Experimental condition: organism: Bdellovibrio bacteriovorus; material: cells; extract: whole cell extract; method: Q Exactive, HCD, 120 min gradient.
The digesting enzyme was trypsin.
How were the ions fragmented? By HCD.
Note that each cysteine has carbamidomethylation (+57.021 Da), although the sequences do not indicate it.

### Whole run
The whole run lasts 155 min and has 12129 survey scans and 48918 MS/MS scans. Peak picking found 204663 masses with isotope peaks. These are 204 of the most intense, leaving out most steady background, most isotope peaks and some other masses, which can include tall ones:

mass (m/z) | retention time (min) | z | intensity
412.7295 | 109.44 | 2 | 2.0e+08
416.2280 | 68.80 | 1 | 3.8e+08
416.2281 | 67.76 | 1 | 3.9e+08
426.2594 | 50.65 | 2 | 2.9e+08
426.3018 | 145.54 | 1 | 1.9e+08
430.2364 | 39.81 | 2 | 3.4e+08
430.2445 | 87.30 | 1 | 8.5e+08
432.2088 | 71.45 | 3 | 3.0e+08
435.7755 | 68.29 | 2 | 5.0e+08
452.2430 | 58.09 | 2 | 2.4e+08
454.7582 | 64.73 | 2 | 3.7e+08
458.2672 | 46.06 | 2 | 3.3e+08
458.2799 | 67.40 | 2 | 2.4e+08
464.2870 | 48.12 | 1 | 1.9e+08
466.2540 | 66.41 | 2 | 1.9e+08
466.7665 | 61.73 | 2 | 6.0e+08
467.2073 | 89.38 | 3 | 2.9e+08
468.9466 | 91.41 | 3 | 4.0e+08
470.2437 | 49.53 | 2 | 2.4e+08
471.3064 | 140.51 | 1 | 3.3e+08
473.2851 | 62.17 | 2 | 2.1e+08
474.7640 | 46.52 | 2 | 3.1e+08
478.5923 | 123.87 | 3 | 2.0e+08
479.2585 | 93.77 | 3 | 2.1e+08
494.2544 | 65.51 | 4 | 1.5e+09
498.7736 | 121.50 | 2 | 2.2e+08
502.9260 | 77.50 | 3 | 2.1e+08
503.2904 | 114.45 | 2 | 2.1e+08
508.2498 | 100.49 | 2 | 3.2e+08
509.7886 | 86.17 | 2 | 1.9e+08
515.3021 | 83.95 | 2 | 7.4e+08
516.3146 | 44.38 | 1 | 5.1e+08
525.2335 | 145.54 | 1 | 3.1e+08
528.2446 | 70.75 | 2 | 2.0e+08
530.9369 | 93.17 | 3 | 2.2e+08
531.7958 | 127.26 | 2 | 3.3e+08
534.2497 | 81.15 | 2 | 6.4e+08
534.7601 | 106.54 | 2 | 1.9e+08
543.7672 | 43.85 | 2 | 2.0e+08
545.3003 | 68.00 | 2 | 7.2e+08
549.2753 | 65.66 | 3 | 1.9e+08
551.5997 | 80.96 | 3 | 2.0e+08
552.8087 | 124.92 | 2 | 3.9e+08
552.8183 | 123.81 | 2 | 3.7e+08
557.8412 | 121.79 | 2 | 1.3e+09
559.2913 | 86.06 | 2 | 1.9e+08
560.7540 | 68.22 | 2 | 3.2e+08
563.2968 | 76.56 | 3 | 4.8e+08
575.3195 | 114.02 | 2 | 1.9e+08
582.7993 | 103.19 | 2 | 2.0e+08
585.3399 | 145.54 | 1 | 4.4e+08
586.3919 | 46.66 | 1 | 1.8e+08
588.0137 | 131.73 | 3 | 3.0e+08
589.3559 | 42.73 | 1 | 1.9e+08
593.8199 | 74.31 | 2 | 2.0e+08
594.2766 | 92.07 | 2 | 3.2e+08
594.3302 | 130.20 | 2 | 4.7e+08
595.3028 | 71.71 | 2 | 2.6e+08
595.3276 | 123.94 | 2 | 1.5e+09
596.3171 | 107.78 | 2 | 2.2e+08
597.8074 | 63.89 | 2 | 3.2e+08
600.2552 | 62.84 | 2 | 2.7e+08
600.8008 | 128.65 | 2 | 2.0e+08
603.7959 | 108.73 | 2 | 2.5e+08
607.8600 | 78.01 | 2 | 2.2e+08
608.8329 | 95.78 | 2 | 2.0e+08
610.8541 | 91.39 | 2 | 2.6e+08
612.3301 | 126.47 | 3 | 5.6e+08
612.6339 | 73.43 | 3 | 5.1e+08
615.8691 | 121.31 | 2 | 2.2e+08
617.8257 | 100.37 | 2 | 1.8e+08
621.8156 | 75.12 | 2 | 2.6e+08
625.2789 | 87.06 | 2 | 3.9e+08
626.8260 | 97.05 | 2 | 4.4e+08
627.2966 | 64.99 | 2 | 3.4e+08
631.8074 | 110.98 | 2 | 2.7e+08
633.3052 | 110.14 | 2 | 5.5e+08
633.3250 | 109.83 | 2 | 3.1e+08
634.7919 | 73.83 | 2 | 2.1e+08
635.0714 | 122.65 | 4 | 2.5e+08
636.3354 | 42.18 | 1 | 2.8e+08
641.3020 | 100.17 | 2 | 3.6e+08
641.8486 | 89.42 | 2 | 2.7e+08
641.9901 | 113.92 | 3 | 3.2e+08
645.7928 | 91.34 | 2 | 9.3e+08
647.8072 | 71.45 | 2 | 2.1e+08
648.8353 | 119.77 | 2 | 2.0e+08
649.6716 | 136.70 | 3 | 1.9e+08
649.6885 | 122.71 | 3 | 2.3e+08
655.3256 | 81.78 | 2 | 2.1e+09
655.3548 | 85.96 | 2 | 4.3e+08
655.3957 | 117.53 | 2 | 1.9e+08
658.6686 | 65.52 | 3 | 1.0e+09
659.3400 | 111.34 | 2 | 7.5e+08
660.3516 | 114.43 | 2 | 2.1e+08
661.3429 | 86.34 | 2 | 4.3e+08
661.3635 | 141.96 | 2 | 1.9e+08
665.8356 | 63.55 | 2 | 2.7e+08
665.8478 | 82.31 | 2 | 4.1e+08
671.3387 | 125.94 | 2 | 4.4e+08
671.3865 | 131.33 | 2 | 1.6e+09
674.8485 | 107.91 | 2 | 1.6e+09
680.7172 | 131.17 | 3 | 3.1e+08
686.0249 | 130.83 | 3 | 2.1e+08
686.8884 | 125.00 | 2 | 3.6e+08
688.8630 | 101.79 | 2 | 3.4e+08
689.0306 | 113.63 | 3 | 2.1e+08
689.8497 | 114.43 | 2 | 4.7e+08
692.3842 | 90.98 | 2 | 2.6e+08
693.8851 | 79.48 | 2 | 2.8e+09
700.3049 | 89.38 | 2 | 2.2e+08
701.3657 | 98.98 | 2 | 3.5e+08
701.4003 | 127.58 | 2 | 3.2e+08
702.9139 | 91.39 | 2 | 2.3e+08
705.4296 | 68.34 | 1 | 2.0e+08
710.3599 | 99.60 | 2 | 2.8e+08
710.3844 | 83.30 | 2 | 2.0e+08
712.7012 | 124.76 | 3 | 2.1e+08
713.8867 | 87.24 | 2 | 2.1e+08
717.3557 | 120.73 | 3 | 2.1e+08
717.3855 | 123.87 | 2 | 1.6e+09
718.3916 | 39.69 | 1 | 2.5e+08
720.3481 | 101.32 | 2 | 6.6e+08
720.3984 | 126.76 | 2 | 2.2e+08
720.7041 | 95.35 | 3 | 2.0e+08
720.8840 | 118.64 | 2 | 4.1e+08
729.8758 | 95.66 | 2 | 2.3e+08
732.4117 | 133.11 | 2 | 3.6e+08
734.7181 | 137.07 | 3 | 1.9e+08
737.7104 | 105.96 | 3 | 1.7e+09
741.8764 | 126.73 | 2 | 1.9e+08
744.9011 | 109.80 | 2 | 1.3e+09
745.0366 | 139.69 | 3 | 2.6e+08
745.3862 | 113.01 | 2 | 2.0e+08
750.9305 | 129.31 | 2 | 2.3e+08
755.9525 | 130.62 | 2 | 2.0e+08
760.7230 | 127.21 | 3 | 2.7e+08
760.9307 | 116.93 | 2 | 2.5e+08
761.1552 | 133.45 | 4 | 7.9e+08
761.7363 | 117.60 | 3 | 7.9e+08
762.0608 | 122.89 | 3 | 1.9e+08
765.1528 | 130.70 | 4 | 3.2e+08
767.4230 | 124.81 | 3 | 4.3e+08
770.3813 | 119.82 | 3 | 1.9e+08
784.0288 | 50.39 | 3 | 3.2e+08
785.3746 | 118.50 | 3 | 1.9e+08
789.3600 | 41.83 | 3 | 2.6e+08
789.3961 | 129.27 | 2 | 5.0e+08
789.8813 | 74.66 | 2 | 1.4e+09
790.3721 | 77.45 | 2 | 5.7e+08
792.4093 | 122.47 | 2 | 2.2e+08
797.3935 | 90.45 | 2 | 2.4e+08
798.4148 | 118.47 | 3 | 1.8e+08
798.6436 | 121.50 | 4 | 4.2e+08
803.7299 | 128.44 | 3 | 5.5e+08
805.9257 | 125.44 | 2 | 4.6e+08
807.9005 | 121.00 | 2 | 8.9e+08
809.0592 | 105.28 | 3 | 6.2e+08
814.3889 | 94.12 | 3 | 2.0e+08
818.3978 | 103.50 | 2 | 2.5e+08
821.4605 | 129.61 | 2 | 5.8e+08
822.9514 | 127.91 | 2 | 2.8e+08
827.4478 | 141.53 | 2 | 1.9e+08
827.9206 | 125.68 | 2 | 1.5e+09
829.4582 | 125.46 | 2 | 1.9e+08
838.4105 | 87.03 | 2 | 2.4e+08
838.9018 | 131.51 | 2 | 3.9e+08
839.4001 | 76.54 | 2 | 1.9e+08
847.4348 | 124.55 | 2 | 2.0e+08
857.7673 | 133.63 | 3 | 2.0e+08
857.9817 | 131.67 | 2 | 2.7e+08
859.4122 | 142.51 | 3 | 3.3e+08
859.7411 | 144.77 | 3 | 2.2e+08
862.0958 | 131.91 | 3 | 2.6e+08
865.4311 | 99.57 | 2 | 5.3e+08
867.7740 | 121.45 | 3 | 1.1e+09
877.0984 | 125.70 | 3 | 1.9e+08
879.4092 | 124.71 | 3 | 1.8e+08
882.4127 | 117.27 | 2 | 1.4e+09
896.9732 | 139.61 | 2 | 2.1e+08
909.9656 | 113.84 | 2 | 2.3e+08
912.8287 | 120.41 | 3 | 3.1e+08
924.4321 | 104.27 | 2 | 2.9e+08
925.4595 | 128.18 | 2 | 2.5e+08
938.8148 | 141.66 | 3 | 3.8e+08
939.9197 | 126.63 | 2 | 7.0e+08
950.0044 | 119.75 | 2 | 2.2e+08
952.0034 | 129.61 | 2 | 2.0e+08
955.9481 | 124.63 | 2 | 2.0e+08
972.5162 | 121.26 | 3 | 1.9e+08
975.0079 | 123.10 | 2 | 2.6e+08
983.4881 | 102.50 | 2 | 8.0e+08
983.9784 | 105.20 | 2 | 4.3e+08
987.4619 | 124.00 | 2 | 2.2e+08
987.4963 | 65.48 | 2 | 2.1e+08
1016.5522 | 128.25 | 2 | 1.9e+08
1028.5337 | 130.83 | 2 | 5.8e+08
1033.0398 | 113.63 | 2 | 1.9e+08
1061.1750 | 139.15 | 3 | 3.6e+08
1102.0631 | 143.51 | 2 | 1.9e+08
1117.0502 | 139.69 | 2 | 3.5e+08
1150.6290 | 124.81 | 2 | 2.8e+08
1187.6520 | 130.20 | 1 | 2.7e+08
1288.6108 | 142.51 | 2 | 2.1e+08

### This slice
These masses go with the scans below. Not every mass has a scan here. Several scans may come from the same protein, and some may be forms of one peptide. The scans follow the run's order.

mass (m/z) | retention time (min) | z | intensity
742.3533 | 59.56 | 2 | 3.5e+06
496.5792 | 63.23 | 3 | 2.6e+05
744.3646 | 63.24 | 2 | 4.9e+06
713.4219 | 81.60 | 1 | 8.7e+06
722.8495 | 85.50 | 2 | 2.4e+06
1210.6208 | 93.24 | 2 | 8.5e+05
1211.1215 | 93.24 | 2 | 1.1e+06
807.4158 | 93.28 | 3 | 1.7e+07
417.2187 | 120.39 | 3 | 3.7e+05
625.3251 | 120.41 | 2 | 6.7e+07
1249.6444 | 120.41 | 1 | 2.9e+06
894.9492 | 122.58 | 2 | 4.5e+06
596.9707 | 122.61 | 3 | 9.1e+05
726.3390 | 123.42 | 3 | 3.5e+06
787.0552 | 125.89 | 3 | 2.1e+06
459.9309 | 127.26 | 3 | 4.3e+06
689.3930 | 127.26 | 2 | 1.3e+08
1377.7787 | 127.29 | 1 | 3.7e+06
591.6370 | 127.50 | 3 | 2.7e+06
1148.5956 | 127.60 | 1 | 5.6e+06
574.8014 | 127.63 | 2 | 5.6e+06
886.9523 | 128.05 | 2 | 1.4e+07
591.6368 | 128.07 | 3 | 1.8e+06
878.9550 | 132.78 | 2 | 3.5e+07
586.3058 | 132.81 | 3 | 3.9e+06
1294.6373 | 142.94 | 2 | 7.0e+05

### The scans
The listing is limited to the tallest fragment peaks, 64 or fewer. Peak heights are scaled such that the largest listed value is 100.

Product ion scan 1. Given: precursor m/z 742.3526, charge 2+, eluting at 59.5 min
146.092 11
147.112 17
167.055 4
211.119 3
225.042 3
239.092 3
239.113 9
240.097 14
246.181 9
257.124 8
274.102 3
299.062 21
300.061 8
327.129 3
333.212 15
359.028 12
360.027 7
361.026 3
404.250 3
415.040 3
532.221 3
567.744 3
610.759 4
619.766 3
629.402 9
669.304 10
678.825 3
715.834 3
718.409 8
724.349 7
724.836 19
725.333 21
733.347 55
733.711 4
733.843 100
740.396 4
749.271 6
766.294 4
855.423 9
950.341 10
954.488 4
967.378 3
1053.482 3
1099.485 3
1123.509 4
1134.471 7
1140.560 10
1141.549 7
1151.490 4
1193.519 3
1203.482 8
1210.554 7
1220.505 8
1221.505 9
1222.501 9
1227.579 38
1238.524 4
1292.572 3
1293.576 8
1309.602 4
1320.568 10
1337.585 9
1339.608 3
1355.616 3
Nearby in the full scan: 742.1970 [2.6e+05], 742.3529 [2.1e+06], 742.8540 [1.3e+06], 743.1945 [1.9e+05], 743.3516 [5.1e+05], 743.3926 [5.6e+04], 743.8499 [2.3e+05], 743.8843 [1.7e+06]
Leading candidate: QQSGEVDSNLASVK plus a sodium ion in place of a proton (+21.982 Da), site not determined
Chance of being right: 90%
Assignments: 147.11: y1, 246.18: y2, 333.21: y3, 404.25: y4, 718.41: y7, 855.42: y8, 954.49: y9, 1140.56: y11, 1227.58: y12, 257.12: b2, 766.29: b7, 967.38: b9, 1151.49: b11, 1238.52: b12, 1337.59: b13, 1123.51: y11-NH3, 1210.55: y12-NH3, 239.11: b2-H2O, 240.10: b2-NH3, 327.13: b3-NH3, 749.27: b7-NH3, 950.34: b9-NH3, 1134.47: b11-NH3, 1220.51: b12-H2O, 1221.51: b12-NH3, 1320.57: b13-NH3, 1309.60: a13, 733.35: prec-H2O++, 733.84: prec-NH3++, 274.10: internal SGE, 1222.50: b12-NH3 isotope

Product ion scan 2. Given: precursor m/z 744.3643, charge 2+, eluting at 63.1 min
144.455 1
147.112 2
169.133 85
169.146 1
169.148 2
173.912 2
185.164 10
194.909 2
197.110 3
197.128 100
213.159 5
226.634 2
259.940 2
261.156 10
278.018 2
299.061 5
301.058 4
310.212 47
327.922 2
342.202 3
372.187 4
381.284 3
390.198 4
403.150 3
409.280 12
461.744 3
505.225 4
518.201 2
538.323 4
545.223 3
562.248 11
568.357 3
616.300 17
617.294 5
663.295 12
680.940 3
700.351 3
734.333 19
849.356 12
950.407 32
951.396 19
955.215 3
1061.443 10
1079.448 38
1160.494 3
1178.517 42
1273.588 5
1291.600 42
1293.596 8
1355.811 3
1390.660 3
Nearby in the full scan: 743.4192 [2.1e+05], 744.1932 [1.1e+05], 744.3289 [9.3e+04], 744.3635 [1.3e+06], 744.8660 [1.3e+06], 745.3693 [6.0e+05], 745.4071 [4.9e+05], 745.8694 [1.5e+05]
Leading candidate: PVIVETDATGDENK
Chance of being right: 99%
Assignments: 147.11: y1, 261.16: y2, 390.20: y3, 505.23: y4, 562.25: y5, 663.30: y6, 734.33: y7, 849.36: y8, 950.41: y9, 1079.45: y10, 1178.52: y11, 1291.60: y12, 1390.66: y13, 197.13: b2, 310.21: b3, 409.28: b4, 538.32: b5, 372.19: y3-H2O, 545.22: y5-NH3, 1061.44: y10-H2O, 1273.59: y12-H2O, 169.13: a2, 381.28: a4, 185.16: internal VI-CO, 213.16: internal VI, 342.20: internal IVE

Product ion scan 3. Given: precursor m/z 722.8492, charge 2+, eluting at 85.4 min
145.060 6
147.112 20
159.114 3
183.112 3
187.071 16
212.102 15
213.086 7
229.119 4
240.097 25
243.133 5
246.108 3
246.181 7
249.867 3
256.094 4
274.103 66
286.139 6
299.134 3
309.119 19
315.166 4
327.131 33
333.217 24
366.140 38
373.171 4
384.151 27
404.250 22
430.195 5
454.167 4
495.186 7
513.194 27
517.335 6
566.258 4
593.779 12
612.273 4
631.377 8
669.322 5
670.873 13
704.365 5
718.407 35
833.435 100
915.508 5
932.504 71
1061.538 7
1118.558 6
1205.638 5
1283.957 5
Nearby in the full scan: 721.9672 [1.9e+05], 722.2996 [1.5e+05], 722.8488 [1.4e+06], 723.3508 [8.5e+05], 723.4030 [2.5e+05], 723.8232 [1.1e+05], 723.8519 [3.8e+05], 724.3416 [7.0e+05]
Against scan 1, this peptide measures about 39.01 Da lighter. Recurring here: that scan's y1, y2, y3, y4 and y7.
Leading candidate: [-17.0265]-QQSGEVDSNLASVK
Chance of being right: 99%
Assignments: 147.11: y1, 246.18: y2, 333.22: y3, 404.25: y4, 517.34: y5, 631.38: y6, 718.41: y7, 833.44: y8, 932.50: y9, 1061.54: y10, 1118.56: y11, 240.10: b2, 327.13: b3, 384.15: b4, 513.19: b5, 612.27: b6, 309.12: b3-H2O, 366.14: b4-H2O, 495.19: b5-H2O, 212.10: a2, 299.13: a3, 145.06: internal SG, 187.07: internal GE, 229.12: internal EV, 256.09: internal SGE-H2O, 274.10: internal SGE, 286.14: internal GEV, 315.17: internal SNL, 373.17: internal SGEV, 430.20: internal DSNL

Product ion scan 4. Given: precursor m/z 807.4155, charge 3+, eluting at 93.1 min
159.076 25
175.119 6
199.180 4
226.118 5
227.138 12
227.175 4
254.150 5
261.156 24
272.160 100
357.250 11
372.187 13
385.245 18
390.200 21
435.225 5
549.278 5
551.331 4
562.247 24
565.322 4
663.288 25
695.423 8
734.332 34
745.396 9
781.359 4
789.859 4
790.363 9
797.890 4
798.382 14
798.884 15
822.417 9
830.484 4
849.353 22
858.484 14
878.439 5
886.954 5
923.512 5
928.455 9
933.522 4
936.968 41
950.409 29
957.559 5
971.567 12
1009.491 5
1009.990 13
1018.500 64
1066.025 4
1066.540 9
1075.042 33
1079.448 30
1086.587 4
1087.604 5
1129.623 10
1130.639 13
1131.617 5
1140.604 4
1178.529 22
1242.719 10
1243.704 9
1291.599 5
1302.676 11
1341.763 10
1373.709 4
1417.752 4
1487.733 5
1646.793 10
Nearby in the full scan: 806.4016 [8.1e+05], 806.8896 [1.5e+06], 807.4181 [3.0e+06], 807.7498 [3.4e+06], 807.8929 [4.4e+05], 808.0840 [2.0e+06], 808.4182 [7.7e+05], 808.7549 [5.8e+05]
Relative to scan 2, the neutral mass is about 932.51 Da heavier. Recurring here: scan 2's y3, y5, y6, y7, y8, y9, y10 and y12. Moved by the same mass: that scan's b3 to 1242.72 (b11 here).
Leading candidate: TGLLYTQRPVIVETDATGDENK
Chance of being right: 99%
Assignments: 261.16: y2, 390.20: y3, 562.25: y5, 663.29: y6, 734.33: y7, 849.35: y8, 950.41: y9, 1079.45: y10, 1291.60: y12, 1487.73: y14, 822.42: y15++, 936.97: y17++, 1018.50: y18++, 1075.04: y19++, 159.08: b2, 272.16: b3, 385.25: b4, 933.52: b8, 565.32: b10++, 1242.72: b11, 372.19: y3-H2O, 928.46: y17-NH3++, 1009.49: y18-H2O++, 1009.99: y18-NH3++, 254.15: b3-H2O, 357.25: a4, 199.18: internal LL-CO, 227.18: internal LL, 549.28: internal YTQR

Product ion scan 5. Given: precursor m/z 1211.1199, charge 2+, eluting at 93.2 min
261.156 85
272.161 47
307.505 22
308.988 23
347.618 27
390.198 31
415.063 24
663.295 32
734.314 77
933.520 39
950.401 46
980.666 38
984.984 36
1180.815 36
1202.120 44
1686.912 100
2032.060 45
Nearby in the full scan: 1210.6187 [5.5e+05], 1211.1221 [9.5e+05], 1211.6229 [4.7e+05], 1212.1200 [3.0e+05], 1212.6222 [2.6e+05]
Leading candidate: TGLLYTQRPVIVETDATGDENK as its M+1 isotope
Chance of being right: 90%
Assignments: 261.16: y2, 390.20: y3, 663.30: y6, 950.40: y9, 272.16: b3, 933.52: b8, 1686.91: b15, 1202.12: prec-NH3++

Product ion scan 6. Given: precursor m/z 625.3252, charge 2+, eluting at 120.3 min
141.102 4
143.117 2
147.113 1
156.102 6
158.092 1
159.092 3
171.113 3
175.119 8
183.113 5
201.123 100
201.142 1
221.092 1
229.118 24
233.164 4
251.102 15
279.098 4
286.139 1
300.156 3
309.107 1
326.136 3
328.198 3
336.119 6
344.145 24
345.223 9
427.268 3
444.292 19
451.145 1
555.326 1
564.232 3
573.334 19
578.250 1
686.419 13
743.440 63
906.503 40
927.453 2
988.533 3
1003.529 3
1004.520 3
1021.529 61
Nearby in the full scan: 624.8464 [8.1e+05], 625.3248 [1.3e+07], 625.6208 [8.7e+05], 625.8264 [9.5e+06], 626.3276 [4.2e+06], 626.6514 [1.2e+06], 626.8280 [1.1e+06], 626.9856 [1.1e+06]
Leading candidate: DIDYGLEVGIR
Chance of being right: 99%
Assignments: 175.12: y1, 345.22: y3, 444.29: y4, 573.33: y5, 686.42: y6, 743.44: y7, 906.50: y8, 1021.53: y9, 229.12: b2, 344.15: b3, 564.23: b5, 158.09: y1-NH3, 328.20: y3-NH3, 427.27: y4-NH3, 555.33: y5-H2O, 326.14: b3-H2O, 201.12: a2, 143.12: internal GL-CO, 171.11: internal GL, 221.09: internal YG, 251.10: internal DY-CO, 279.10: internal DY, 286.14: internal EVG, 300.16: internal GLE, 336.12: internal DYG

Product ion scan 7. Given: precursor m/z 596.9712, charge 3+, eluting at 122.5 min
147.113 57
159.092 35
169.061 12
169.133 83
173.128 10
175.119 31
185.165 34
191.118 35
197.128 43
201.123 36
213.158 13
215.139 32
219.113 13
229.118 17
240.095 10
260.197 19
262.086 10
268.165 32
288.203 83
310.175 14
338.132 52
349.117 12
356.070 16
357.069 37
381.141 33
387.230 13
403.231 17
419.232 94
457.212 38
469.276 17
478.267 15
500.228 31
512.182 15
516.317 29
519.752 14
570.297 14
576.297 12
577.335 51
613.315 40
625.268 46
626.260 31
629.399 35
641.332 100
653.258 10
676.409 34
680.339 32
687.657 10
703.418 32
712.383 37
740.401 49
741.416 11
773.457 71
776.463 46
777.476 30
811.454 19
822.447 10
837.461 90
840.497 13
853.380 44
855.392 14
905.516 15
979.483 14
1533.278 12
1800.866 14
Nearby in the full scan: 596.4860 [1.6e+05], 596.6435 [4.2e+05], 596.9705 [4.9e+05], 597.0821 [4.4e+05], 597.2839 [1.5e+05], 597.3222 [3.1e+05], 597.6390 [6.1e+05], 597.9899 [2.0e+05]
Leading candidate: ISM[+15.9949]NYLDVPVALM[+15.9949]YK
Chance of being right: 99%
Assignments: 147.11: y1, 310.18: y2, 457.21: y3, 570.30: y4, 641.33: y5, 740.40: y6, 837.46: y7, 419.23: y7++, 201.12: b2, 625.27: b5, 853.38: b7, 577.34: y5-CH4SO, 773.46: y7-CH4SO, 387.23: y7-CH4SO++, 173.13: a2, 268.17: internal PVA, 349.12: internal SM[+15.9949]N, 512.18: internal SM[+15.9949]NY
Another precursor seems to contribute: EGTEFLLDIR (2+), giving 175.12: y1, 288.20: y2, 403.23: y3, 516.32: y4, 629.40: y5, 776.46: y6, 905.52: y7

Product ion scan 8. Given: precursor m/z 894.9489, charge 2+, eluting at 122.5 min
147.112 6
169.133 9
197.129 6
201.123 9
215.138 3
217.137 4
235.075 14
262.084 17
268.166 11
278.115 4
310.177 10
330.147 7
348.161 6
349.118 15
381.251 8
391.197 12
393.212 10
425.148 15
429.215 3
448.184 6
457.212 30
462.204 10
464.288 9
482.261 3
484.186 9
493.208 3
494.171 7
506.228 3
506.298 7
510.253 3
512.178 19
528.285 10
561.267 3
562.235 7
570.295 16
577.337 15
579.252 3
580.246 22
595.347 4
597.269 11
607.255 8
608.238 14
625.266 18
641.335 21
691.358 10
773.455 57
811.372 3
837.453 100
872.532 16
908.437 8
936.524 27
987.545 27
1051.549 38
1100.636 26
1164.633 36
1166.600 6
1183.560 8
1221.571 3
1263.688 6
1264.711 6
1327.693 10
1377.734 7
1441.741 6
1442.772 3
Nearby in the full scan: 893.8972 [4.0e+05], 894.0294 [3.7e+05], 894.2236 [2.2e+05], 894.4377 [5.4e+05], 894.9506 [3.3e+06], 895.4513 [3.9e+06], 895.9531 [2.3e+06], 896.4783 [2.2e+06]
Same neutral mass as scan 7, at another charge and at about the same time. Shared peaks include scan 7's b2, b5, y1, y2, y3, y4, y5 and y7.
Leading candidate: ISM[+15.9949]NYLDVPVALM[+15.9949]YK
Chance of being right: 99%
Assignments: 147.11: y1, 310.18: y2, 457.21: y3, 570.30: y4, 641.34: y5, 837.45: y7, 936.52: y8, 1051.55: y9, 1164.63: y10, 1327.69: y11, 1441.74: y12, 201.12: b2, 348.16: b3, 462.20: b4, 625.27: b5, 393.21: y3-CH4SO, 506.30: y4-CH4SO, 577.34: y5-CH4SO, 773.46: y7-CH4SO, 1100.64: y10-CH4SO, 1377.73: y12-CH4SO, 330.15: b3-H2O, 561.27: b5-CH4SO, 607.26: b5-H2O, 608.24: b5-NH3, 597.27: a5, 169.13: internal VP-CO, 197.13: internal VP, 235.08: internal SM[+15.9949], 262.08: internal M[+15.9949]N, 268.17: internal PVA, 278.12: internal NY, 349.12: internal SM[+15.9949]N, 381.25: internal PVAL, 391.20: internal NYL, 425.15: internal M[+15.9949]NY, 506.23: internal NYLD, 512.18: internal SM[+15.9949]NY, 528.29: internal PVALM[+15.9949]

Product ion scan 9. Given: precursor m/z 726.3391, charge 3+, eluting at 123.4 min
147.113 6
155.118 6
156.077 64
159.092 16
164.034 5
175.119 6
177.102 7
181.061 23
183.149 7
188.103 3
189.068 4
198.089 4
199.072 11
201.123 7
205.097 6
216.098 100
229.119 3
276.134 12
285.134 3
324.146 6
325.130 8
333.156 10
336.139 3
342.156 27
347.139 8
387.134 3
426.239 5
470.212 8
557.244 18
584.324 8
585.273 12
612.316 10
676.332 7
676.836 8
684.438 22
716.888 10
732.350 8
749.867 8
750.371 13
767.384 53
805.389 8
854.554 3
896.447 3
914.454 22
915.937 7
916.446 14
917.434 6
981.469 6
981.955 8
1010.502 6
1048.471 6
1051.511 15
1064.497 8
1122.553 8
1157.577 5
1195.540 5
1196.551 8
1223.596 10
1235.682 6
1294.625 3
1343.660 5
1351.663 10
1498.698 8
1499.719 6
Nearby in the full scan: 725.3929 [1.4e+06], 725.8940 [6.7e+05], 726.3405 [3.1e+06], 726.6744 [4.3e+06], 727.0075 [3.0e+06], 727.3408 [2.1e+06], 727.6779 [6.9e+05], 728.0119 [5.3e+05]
Leading candidate: SQMGFQFGATAHFPISGAWH
Chance of being right: 99%
Assignments: 156.08: y1, 342.16: y2, 470.21: y4, 557.24: y5, 767.38: y7, 914.45: y8, 1051.51: y9, 1122.55: y10, 1223.60: y11, 1294.63: y12, 1351.66: y13, 676.33: y13++, 749.87: y14++, 915.94: y17++, 981.47: y18++, 216.10: b2, 347.14: b3, 324.15: y2-H2O, 896.45: y8-H2O, 805.39: y15-NH3++, 198.09: b2-H2O, 199.07: b2-NH3, 387.13: b4-NH3, 188.10: a2, 177.10: internal GF-CO, 189.07: internal MG, 201.12: internal IS, 205.10: internal GF, 276.13: internal FQ, 285.13: internal HF, 333.16: internal GFQ, 336.14: internal MGF, 612.32: internal PISGAW, 159.09: W immonium, 676.84: y13++ isotope, 750.37: y14++ isotope, 916.45: y17++ isotope

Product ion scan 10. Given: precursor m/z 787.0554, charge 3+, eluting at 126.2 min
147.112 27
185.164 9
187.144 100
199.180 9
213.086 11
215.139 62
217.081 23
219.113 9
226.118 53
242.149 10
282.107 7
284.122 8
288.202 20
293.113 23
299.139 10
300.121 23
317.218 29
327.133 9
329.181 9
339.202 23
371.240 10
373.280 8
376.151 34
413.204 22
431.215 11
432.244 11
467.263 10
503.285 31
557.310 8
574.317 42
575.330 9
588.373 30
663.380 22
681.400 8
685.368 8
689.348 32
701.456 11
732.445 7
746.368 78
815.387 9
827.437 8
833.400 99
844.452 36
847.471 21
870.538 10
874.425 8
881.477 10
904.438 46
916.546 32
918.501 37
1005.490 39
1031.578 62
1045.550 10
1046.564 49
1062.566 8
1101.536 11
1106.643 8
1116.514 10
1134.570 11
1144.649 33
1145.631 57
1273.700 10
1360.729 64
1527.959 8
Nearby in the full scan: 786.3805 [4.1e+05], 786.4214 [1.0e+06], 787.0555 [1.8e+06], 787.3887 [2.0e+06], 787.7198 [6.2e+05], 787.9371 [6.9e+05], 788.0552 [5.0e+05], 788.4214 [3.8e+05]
Leading candidate: FAPQLGATLYYETASGDAADGLK
Chance of being right: 99%
Assignments: 147.11: y1, 317.22: y3, 432.24: y4, 503.29: y5, 574.32: y6, 689.35: y7, 746.37: y8, 833.40: y9, 904.44: y10, 1005.49: y11, 219.11: b2, 557.31: b5, 685.37: b7, 1062.57: b10, 815.39: y9-H2O, 1116.51: y12-H2O, 881.48: b9-H2O, 1045.55: b10-NH3, 242.15: internal LGA, 339.20: internal PQL, 467.26: internal PQLGA
Another precursor seems to contribute: TISEIDSQISQLIK (2+), giving 215.14: b2, 373.28: y3, 431.22: b4, 588.37: y5, 701.46: y6, 916.55: y8, 1031.58: y9, 1273.70: y11, 1360.73: y12

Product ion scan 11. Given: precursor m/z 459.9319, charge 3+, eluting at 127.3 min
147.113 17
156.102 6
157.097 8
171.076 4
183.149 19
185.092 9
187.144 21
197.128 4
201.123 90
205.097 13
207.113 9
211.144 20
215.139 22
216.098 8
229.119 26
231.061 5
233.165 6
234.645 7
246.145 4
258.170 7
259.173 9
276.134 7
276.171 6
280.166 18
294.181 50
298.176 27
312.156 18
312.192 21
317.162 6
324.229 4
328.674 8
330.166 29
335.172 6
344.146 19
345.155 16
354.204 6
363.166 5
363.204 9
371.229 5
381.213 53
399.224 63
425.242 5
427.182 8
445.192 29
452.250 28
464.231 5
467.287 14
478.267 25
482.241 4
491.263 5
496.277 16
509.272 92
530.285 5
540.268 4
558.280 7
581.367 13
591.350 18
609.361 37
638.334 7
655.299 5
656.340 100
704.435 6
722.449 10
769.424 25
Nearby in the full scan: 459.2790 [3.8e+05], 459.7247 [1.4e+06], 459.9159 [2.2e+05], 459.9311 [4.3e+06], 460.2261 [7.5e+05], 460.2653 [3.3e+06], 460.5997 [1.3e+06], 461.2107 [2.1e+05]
Leading candidate: SPLTPIIFGASFK
Chance of being right: 99%
Assignments: 147.11: y1, 294.18: y2, 381.21: y3, 452.25: y4, 509.27: y5, 656.34: y6, 328.67: y6++, 769.42: y7, 185.09: b2, 298.18: b3, 399.22: b4, 496.28: b5, 609.36: b6, 722.45: b7, 276.17: y2-H2O, 363.20: y3-H2O, 491.26: y5-H2O, 638.33: y6-H2O, 280.17: b3-H2O, 478.27: b5-H2O, 591.35: b6-H2O, 704.44: b7-H2O, 157.10: a2, 371.23: a4, 581.37: a6, 183.15: internal PL-CO, 187.14: internal LT-CO, 197.13: internal LT-H2O, 205.10: internal FG, 211.14: internal PL, 215.14: internal LT, 216.10: internal GAS, 276.13: internal FGA, 312.19: internal PLT, 324.23: internal PII, 363.17: internal FGAS

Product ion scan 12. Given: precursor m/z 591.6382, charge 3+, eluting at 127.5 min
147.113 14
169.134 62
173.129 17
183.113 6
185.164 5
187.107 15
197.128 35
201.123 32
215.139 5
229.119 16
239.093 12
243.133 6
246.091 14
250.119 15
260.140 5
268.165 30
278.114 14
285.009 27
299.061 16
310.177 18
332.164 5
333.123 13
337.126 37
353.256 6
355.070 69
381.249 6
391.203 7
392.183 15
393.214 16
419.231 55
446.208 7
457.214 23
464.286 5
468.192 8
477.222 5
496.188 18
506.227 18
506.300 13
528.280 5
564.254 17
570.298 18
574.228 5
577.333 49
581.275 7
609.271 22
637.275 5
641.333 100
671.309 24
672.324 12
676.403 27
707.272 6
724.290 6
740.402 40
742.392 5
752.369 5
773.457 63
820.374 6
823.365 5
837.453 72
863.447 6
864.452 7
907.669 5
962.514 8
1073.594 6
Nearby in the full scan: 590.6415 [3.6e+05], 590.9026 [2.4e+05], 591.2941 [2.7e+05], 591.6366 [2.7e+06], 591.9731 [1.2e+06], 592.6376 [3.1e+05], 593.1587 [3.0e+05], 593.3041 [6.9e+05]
Compared with scan 8, this peptide measures about 15.99 Da lighter. The peaks in common include that scan's b2, y1, y2, y3, y4, y5 and y7. Shifted by that mass: scan 8's b3 to 332.16, b4 to 446.21, b5 to 609.27.
Leading candidate: ISMNYLDVPVALM[+15.9949]YK
Chance of being right: 99%
Assignments: 147.11: y1, 310.18: y2, 457.21: y3, 570.30: y4, 641.33: y5, 740.40: y6, 837.45: y7, 419.23: y7++, 201.12: b2, 332.16: b3, 446.21: b4, 609.27: b5, 393.21: y3-CH4SO, 506.30: y4-CH4SO, 577.33: y5-CH4SO, 676.40: y6-CH4SO, 773.46: y7-CH4SO, 183.11: b2-H2O, 173.13: a2, 581.28: a5, 268.17: internal PVA, 333.12: internal SMN, 381.25: internal PVAL, 392.18: internal YLD, 496.19: internal SMNY, 506.23: internal NYLD

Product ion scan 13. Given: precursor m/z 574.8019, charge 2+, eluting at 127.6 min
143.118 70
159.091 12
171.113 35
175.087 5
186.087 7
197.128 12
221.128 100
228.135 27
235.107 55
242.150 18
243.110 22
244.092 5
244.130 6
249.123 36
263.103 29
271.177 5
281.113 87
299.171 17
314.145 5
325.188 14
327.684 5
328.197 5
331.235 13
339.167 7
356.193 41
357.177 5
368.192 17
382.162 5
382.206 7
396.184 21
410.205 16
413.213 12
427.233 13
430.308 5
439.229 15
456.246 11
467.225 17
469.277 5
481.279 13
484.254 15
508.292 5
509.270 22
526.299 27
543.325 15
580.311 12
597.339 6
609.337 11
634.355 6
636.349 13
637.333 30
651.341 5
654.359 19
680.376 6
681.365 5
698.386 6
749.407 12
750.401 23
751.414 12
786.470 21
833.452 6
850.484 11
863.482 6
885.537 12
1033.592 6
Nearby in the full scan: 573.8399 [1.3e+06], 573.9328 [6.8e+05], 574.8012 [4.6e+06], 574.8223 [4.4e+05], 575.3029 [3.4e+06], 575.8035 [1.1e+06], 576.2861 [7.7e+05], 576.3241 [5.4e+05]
Leading candidate: AVGANLQITFD
Chance of being right: 99%
Assignments: 281.11: y2, 382.16: y3, 171.11: b2, 228.14: b3, 299.17: b4, 413.21: b5, 526.30: b6, 654.36: b7, 263.10: y2-H2O, 396.18: b5-NH3, 508.29: b6-H2O, 509.27: b6-NH3, 636.35: b7-H2O, 637.33: b7-NH3, 850.48: b9-H2O, 143.12: a2, 271.18: a4, 186.09: internal AN, 221.13: internal TF-CO, 242.15: internal LQ, 243.11: internal GAN, 249.12: internal TF, 356.19: internal NLQ, 427.23: internal ANLQ, 469.28: internal NLQI

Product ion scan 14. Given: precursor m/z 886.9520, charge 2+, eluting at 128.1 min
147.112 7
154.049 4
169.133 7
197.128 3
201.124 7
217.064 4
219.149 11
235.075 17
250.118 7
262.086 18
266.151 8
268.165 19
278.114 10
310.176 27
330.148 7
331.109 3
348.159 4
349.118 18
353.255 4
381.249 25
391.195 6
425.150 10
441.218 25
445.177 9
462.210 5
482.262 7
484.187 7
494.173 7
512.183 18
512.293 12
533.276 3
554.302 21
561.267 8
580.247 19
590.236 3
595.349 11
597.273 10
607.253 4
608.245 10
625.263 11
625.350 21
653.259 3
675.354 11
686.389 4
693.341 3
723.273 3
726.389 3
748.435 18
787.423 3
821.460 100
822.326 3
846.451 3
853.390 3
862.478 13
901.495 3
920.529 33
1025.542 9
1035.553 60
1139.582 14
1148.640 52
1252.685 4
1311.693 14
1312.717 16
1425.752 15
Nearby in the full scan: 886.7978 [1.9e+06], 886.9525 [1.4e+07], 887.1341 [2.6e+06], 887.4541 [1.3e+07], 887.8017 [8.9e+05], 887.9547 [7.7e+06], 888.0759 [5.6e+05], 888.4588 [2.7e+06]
The same neutral mass as scan 12, in a different charge state. A modification may sit on another residue here, which would move the fragments between the two sites. Recurring here: that scan's b2, y1 and y2.
Leading candidate: ISM[+15.9949]NYLDVPVALMYK
Chance of being right: 99%
Assignments: 147.11: y1, 310.18: y2, 441.22: y3, 554.30: y4, 821.46: y7, 920.53: y8, 1035.55: y9, 1148.64: y10, 1311.69: y11, 1425.75: y12, 201.12: b2, 348.16: b3, 462.21: b4, 625.26: b5, 853.39: b7, 330.15: b3-H2O, 445.18: b4-NH3, 561.27: b5-CH4SO, 607.25: b5-H2O, 608.25: b5-NH3, 597.27: a5, 169.13: internal VP-CO, 197.13: internal VP, 217.06: internal SM[+15.9949]-H2O, 235.08: internal SM[+15.9949], 250.12: internal NY-CO, 262.09: internal M[+15.9949]N, 268.17: internal PVA, 278.11: internal NY, 331.11: internal SM[+15.9949]N-H2O, 349.12: internal SM[+15.9949]N, 381.25: internal PVAL, 391.20: internal NYL, 425.15: internal M[+15.9949]NY, 512.18: internal SM[+15.9949]NY, 512.29: internal PVALM, 675.35: internal PVALMY

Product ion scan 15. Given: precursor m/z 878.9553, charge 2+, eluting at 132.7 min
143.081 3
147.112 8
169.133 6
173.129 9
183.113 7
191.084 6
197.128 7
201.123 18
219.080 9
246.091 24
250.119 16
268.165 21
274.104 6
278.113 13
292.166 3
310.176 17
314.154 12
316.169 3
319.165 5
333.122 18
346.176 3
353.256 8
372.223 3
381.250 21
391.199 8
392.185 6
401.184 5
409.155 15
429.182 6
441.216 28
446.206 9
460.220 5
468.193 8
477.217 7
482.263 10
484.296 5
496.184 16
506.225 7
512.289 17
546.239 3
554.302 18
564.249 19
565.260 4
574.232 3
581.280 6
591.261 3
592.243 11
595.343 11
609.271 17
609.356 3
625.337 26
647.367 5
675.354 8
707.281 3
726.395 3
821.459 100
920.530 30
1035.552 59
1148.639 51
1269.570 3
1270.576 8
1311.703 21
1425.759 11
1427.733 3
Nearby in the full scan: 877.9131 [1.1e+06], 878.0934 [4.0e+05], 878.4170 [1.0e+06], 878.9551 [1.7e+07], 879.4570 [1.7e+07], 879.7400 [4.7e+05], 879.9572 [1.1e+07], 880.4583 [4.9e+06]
Against scan 14, the neutral mass is about 15.99 Da lighter. Recurring here: scan 14's y2, y3, y4, y7, y8, y9, y10 and y11. Shifted by that mass: scan 14's b4 to 446.21, b5 to 609.27.
Leading candidate: ISMNYLDVPVALMYK
Chance of being right: 99%
Assignments: 147.11: y1, 310.18: y2, 441.22: y3, 554.30: y4, 625.34: y5, 821.46: y7, 920.53: y8, 1035.55: y9, 1148.64: y10, 1311.70: y11, 201.12: b2, 446.21: b4, 609.27: b5, 292.17: y2-H2O, 183.11: b2-H2O, 314.15: b3-H2O, 429.18: b4-NH3, 591.26: b5-H2O, 592.24: b5-NH3, 173.13: a2, 169.13: internal VP-CO, 191.08: internal SM-CO, 197.13: internal VP, 219.08: internal SM, 246.09: internal MN, 250.12: internal NY-CO, 268.17: internal PVA, 278.11: internal NY, 316.17: internal ALM, 333.12: internal SMN, 381.25: internal PVAL, 391.20: internal NYL, 392.19: internal YLD, 409.16: internal MNY, 496.18: internal SMNY, 506.23: internal NYLD, 512.29: internal PVALM, 675.35: internal PVALMY

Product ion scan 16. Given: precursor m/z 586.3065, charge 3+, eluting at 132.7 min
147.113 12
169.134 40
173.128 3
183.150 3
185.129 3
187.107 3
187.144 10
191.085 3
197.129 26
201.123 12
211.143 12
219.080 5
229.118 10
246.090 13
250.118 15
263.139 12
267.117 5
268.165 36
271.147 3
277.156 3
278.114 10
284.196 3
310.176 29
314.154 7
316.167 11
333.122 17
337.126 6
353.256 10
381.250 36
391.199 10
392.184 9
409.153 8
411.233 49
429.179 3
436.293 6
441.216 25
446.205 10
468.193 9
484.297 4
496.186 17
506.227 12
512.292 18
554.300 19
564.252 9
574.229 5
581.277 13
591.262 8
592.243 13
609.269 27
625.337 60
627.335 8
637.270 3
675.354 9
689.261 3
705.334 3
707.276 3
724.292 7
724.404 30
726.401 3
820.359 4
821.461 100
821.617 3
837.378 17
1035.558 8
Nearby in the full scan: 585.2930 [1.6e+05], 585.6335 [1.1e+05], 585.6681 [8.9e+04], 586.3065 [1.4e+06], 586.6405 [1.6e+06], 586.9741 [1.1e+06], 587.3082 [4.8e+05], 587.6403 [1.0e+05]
Same neutral mass as scan 15, at another charge and at about the same time. Shared peaks include scan 15's b5, y1, y2, y3, y4, y5, y7 and y9.
Leading candidate: ISMNYLDVPVALMYK
Chance of being right: 99%
Assignments: 147.11: y1, 310.18: y2, 441.22: y3, 554.30: y4, 625.34: y5, 724.40: y6, 821.46: y7, 411.23: y7++, 1035.56: y9, 201.12: b2, 446.21: b4, 609.27: b5, 837.38: b7, 314.15: b3-H2O, 429.18: b4-NH3, 591.26: b5-H2O, 592.24: b5-NH3, 705.33: b6-NH3, 820.36: b7-NH3, 173.13: a2, 581.28: a5, 169.13: internal VP-CO, 185.13: internal AL, 191.09: internal SM-CO, 197.13: internal VP, 219.08: internal SM, 229.12: internal LD, 246.09: internal MN, 250.12: internal NY-CO, 268.17: internal PVA, 277.16: internal YL, 278.11: internal NY, 284.20: internal VAL, 316.17: internal ALM, 333.12: internal SMN, 381.25: internal PVAL, 391.20: internal NYL, 392.18: internal YLD, 409.15: internal MNY, 496.19: internal SMNY, 506.23: internal NYLD, 512.29: internal PVALM, 675.35: internal PVALMY

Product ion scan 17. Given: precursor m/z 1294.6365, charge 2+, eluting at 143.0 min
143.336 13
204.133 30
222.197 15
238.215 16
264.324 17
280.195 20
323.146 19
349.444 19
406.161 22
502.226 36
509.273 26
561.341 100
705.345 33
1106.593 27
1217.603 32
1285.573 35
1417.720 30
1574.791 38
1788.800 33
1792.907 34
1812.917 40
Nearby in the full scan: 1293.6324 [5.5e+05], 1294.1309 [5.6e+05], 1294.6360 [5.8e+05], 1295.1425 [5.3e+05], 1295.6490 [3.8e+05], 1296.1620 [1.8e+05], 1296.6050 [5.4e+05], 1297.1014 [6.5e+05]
Leading candidate: FEEYAGVFAGVSLGLNLDSDAEVGK as its M+1 isotope
Chance of being right: 60%
Close rivals: other (prob. 40%)
Assignments: 204.13: y2, 705.35: y7, 1217.60: y12, 1417.72: y14, 406.16: b3

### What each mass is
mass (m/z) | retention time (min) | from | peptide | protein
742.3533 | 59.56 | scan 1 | QQSGEVDSNLASVK and a sodium ion in place of a proton (+21.982 Da), position not fixed by the fragments | Outer membrane protein beta-barrel domain-containing protein (Q6MR08)
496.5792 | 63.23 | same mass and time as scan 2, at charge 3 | PVIVETDATGDENK | Outer membrane protein beta-barrel domain-containing protein (Q6MR08)
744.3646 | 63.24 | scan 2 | PVIVETDATGDENK | Outer membrane protein beta-barrel domain-containing protein (Q6MR08)
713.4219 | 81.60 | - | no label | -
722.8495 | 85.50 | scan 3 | [-17.0265]-QQSGEVDSNLASVK | Outer membrane protein beta-barrel domain-containing protein (Q6MR08)
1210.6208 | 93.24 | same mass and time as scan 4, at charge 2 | TGLLYTQRPVIVETDATGDENK | Outer membrane protein beta-barrel domain-containing protein (Q6MR08)
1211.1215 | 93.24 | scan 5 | TGLLYTQRPVIVETDATGDENK as its M+1 isotope | Outer membrane protein beta-barrel domain-containing protein (Q6MR08)
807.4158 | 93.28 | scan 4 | TGLLYTQRPVIVETDATGDENK | Outer membrane protein beta-barrel domain-containing protein (Q6MR08)
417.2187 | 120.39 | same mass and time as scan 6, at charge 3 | DIDYGLEVGIR | Outer membrane protein beta-barrel domain-containing protein (Q6MR08)
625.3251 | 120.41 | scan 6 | DIDYGLEVGIR | Outer membrane protein beta-barrel domain-containing protein (Q6MR08)
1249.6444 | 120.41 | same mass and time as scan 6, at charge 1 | DIDYGLEVGIR | Outer membrane protein beta-barrel domain-containing protein (Q6MR08)
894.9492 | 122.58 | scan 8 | ISM[+15.9949]NYLDVPVALM[+15.9949]YK | Outer membrane protein beta-barrel domain-containing protein (Q6MR08)
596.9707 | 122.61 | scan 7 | ISM[+15.9949]NYLDVPVALM[+15.9949]YK | Outer membrane protein beta-barrel domain-containing protein (Q6MR08)
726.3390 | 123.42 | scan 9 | SQMGFQFGATAHFPISGAWH | Outer membrane protein beta-barrel domain-containing protein (Q6MR08)
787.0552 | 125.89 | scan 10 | FAPQLGATLYYETASGDAADGLK | Outer membrane protein beta-barrel domain-containing protein (Q6MR08)
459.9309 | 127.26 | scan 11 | SPLTPIIFGASFK | Outer membrane protein beta-barrel domain-containing protein (Q6MR08)
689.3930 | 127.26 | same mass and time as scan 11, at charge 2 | SPLTPIIFGASFK | Outer membrane protein beta-barrel domain-containing protein (Q6MR08)
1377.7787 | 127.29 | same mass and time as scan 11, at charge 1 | SPLTPIIFGASFK | Outer membrane protein beta-barrel domain-containing protein (Q6MR08)
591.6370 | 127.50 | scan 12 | ISMNYLDVPVALM[+15.9949]YK | Outer membrane protein beta-barrel domain-containing protein (Q6MR08)
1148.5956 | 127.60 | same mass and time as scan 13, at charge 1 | AVGANLQITFD | Outer membrane protein beta-barrel domain-containing protein (Q6MR08)
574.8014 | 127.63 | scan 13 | AVGANLQITFD | Outer membrane protein beta-barrel domain-containing protein (Q6MR08)
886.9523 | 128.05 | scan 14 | ISM[+15.9949]NYLDVPVALMYK | Outer membrane protein beta-barrel domain-containing protein (Q6MR08)
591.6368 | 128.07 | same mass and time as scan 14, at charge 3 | ISM[+15.9949]NYLDVPVALMYK | Outer membrane protein beta-barrel domain-containing protein (Q6MR08)
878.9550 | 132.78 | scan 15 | ISMNYLDVPVALMYK | Outer membrane protein beta-barrel domain-containing protein (Q6MR08)
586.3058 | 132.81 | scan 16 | ISMNYLDVPVALMYK | Outer membrane protein beta-barrel domain-containing protein (Q6MR08)
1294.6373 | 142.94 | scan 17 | FEEYAGVFAGVSLGLNLDSDAEVGK as its M+1 isotope (uncertain) | Outer membrane protein beta-barrel domain-containing protein (Q6MR08), if the peptide is right

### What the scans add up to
- Scans 1, 2, 3, 4, 5, 6, 7, 8, 9, 10, 11, 12, 13, 14, 15 and 16: 9 peptides of Outer membrane protein beta-barrel domain-containing protein (Bd0293, Q6MR08). These scans cover residues 30-74, 77-113, 144-179 and 183-193 of its 193 residues. Scan 17 may belong here too.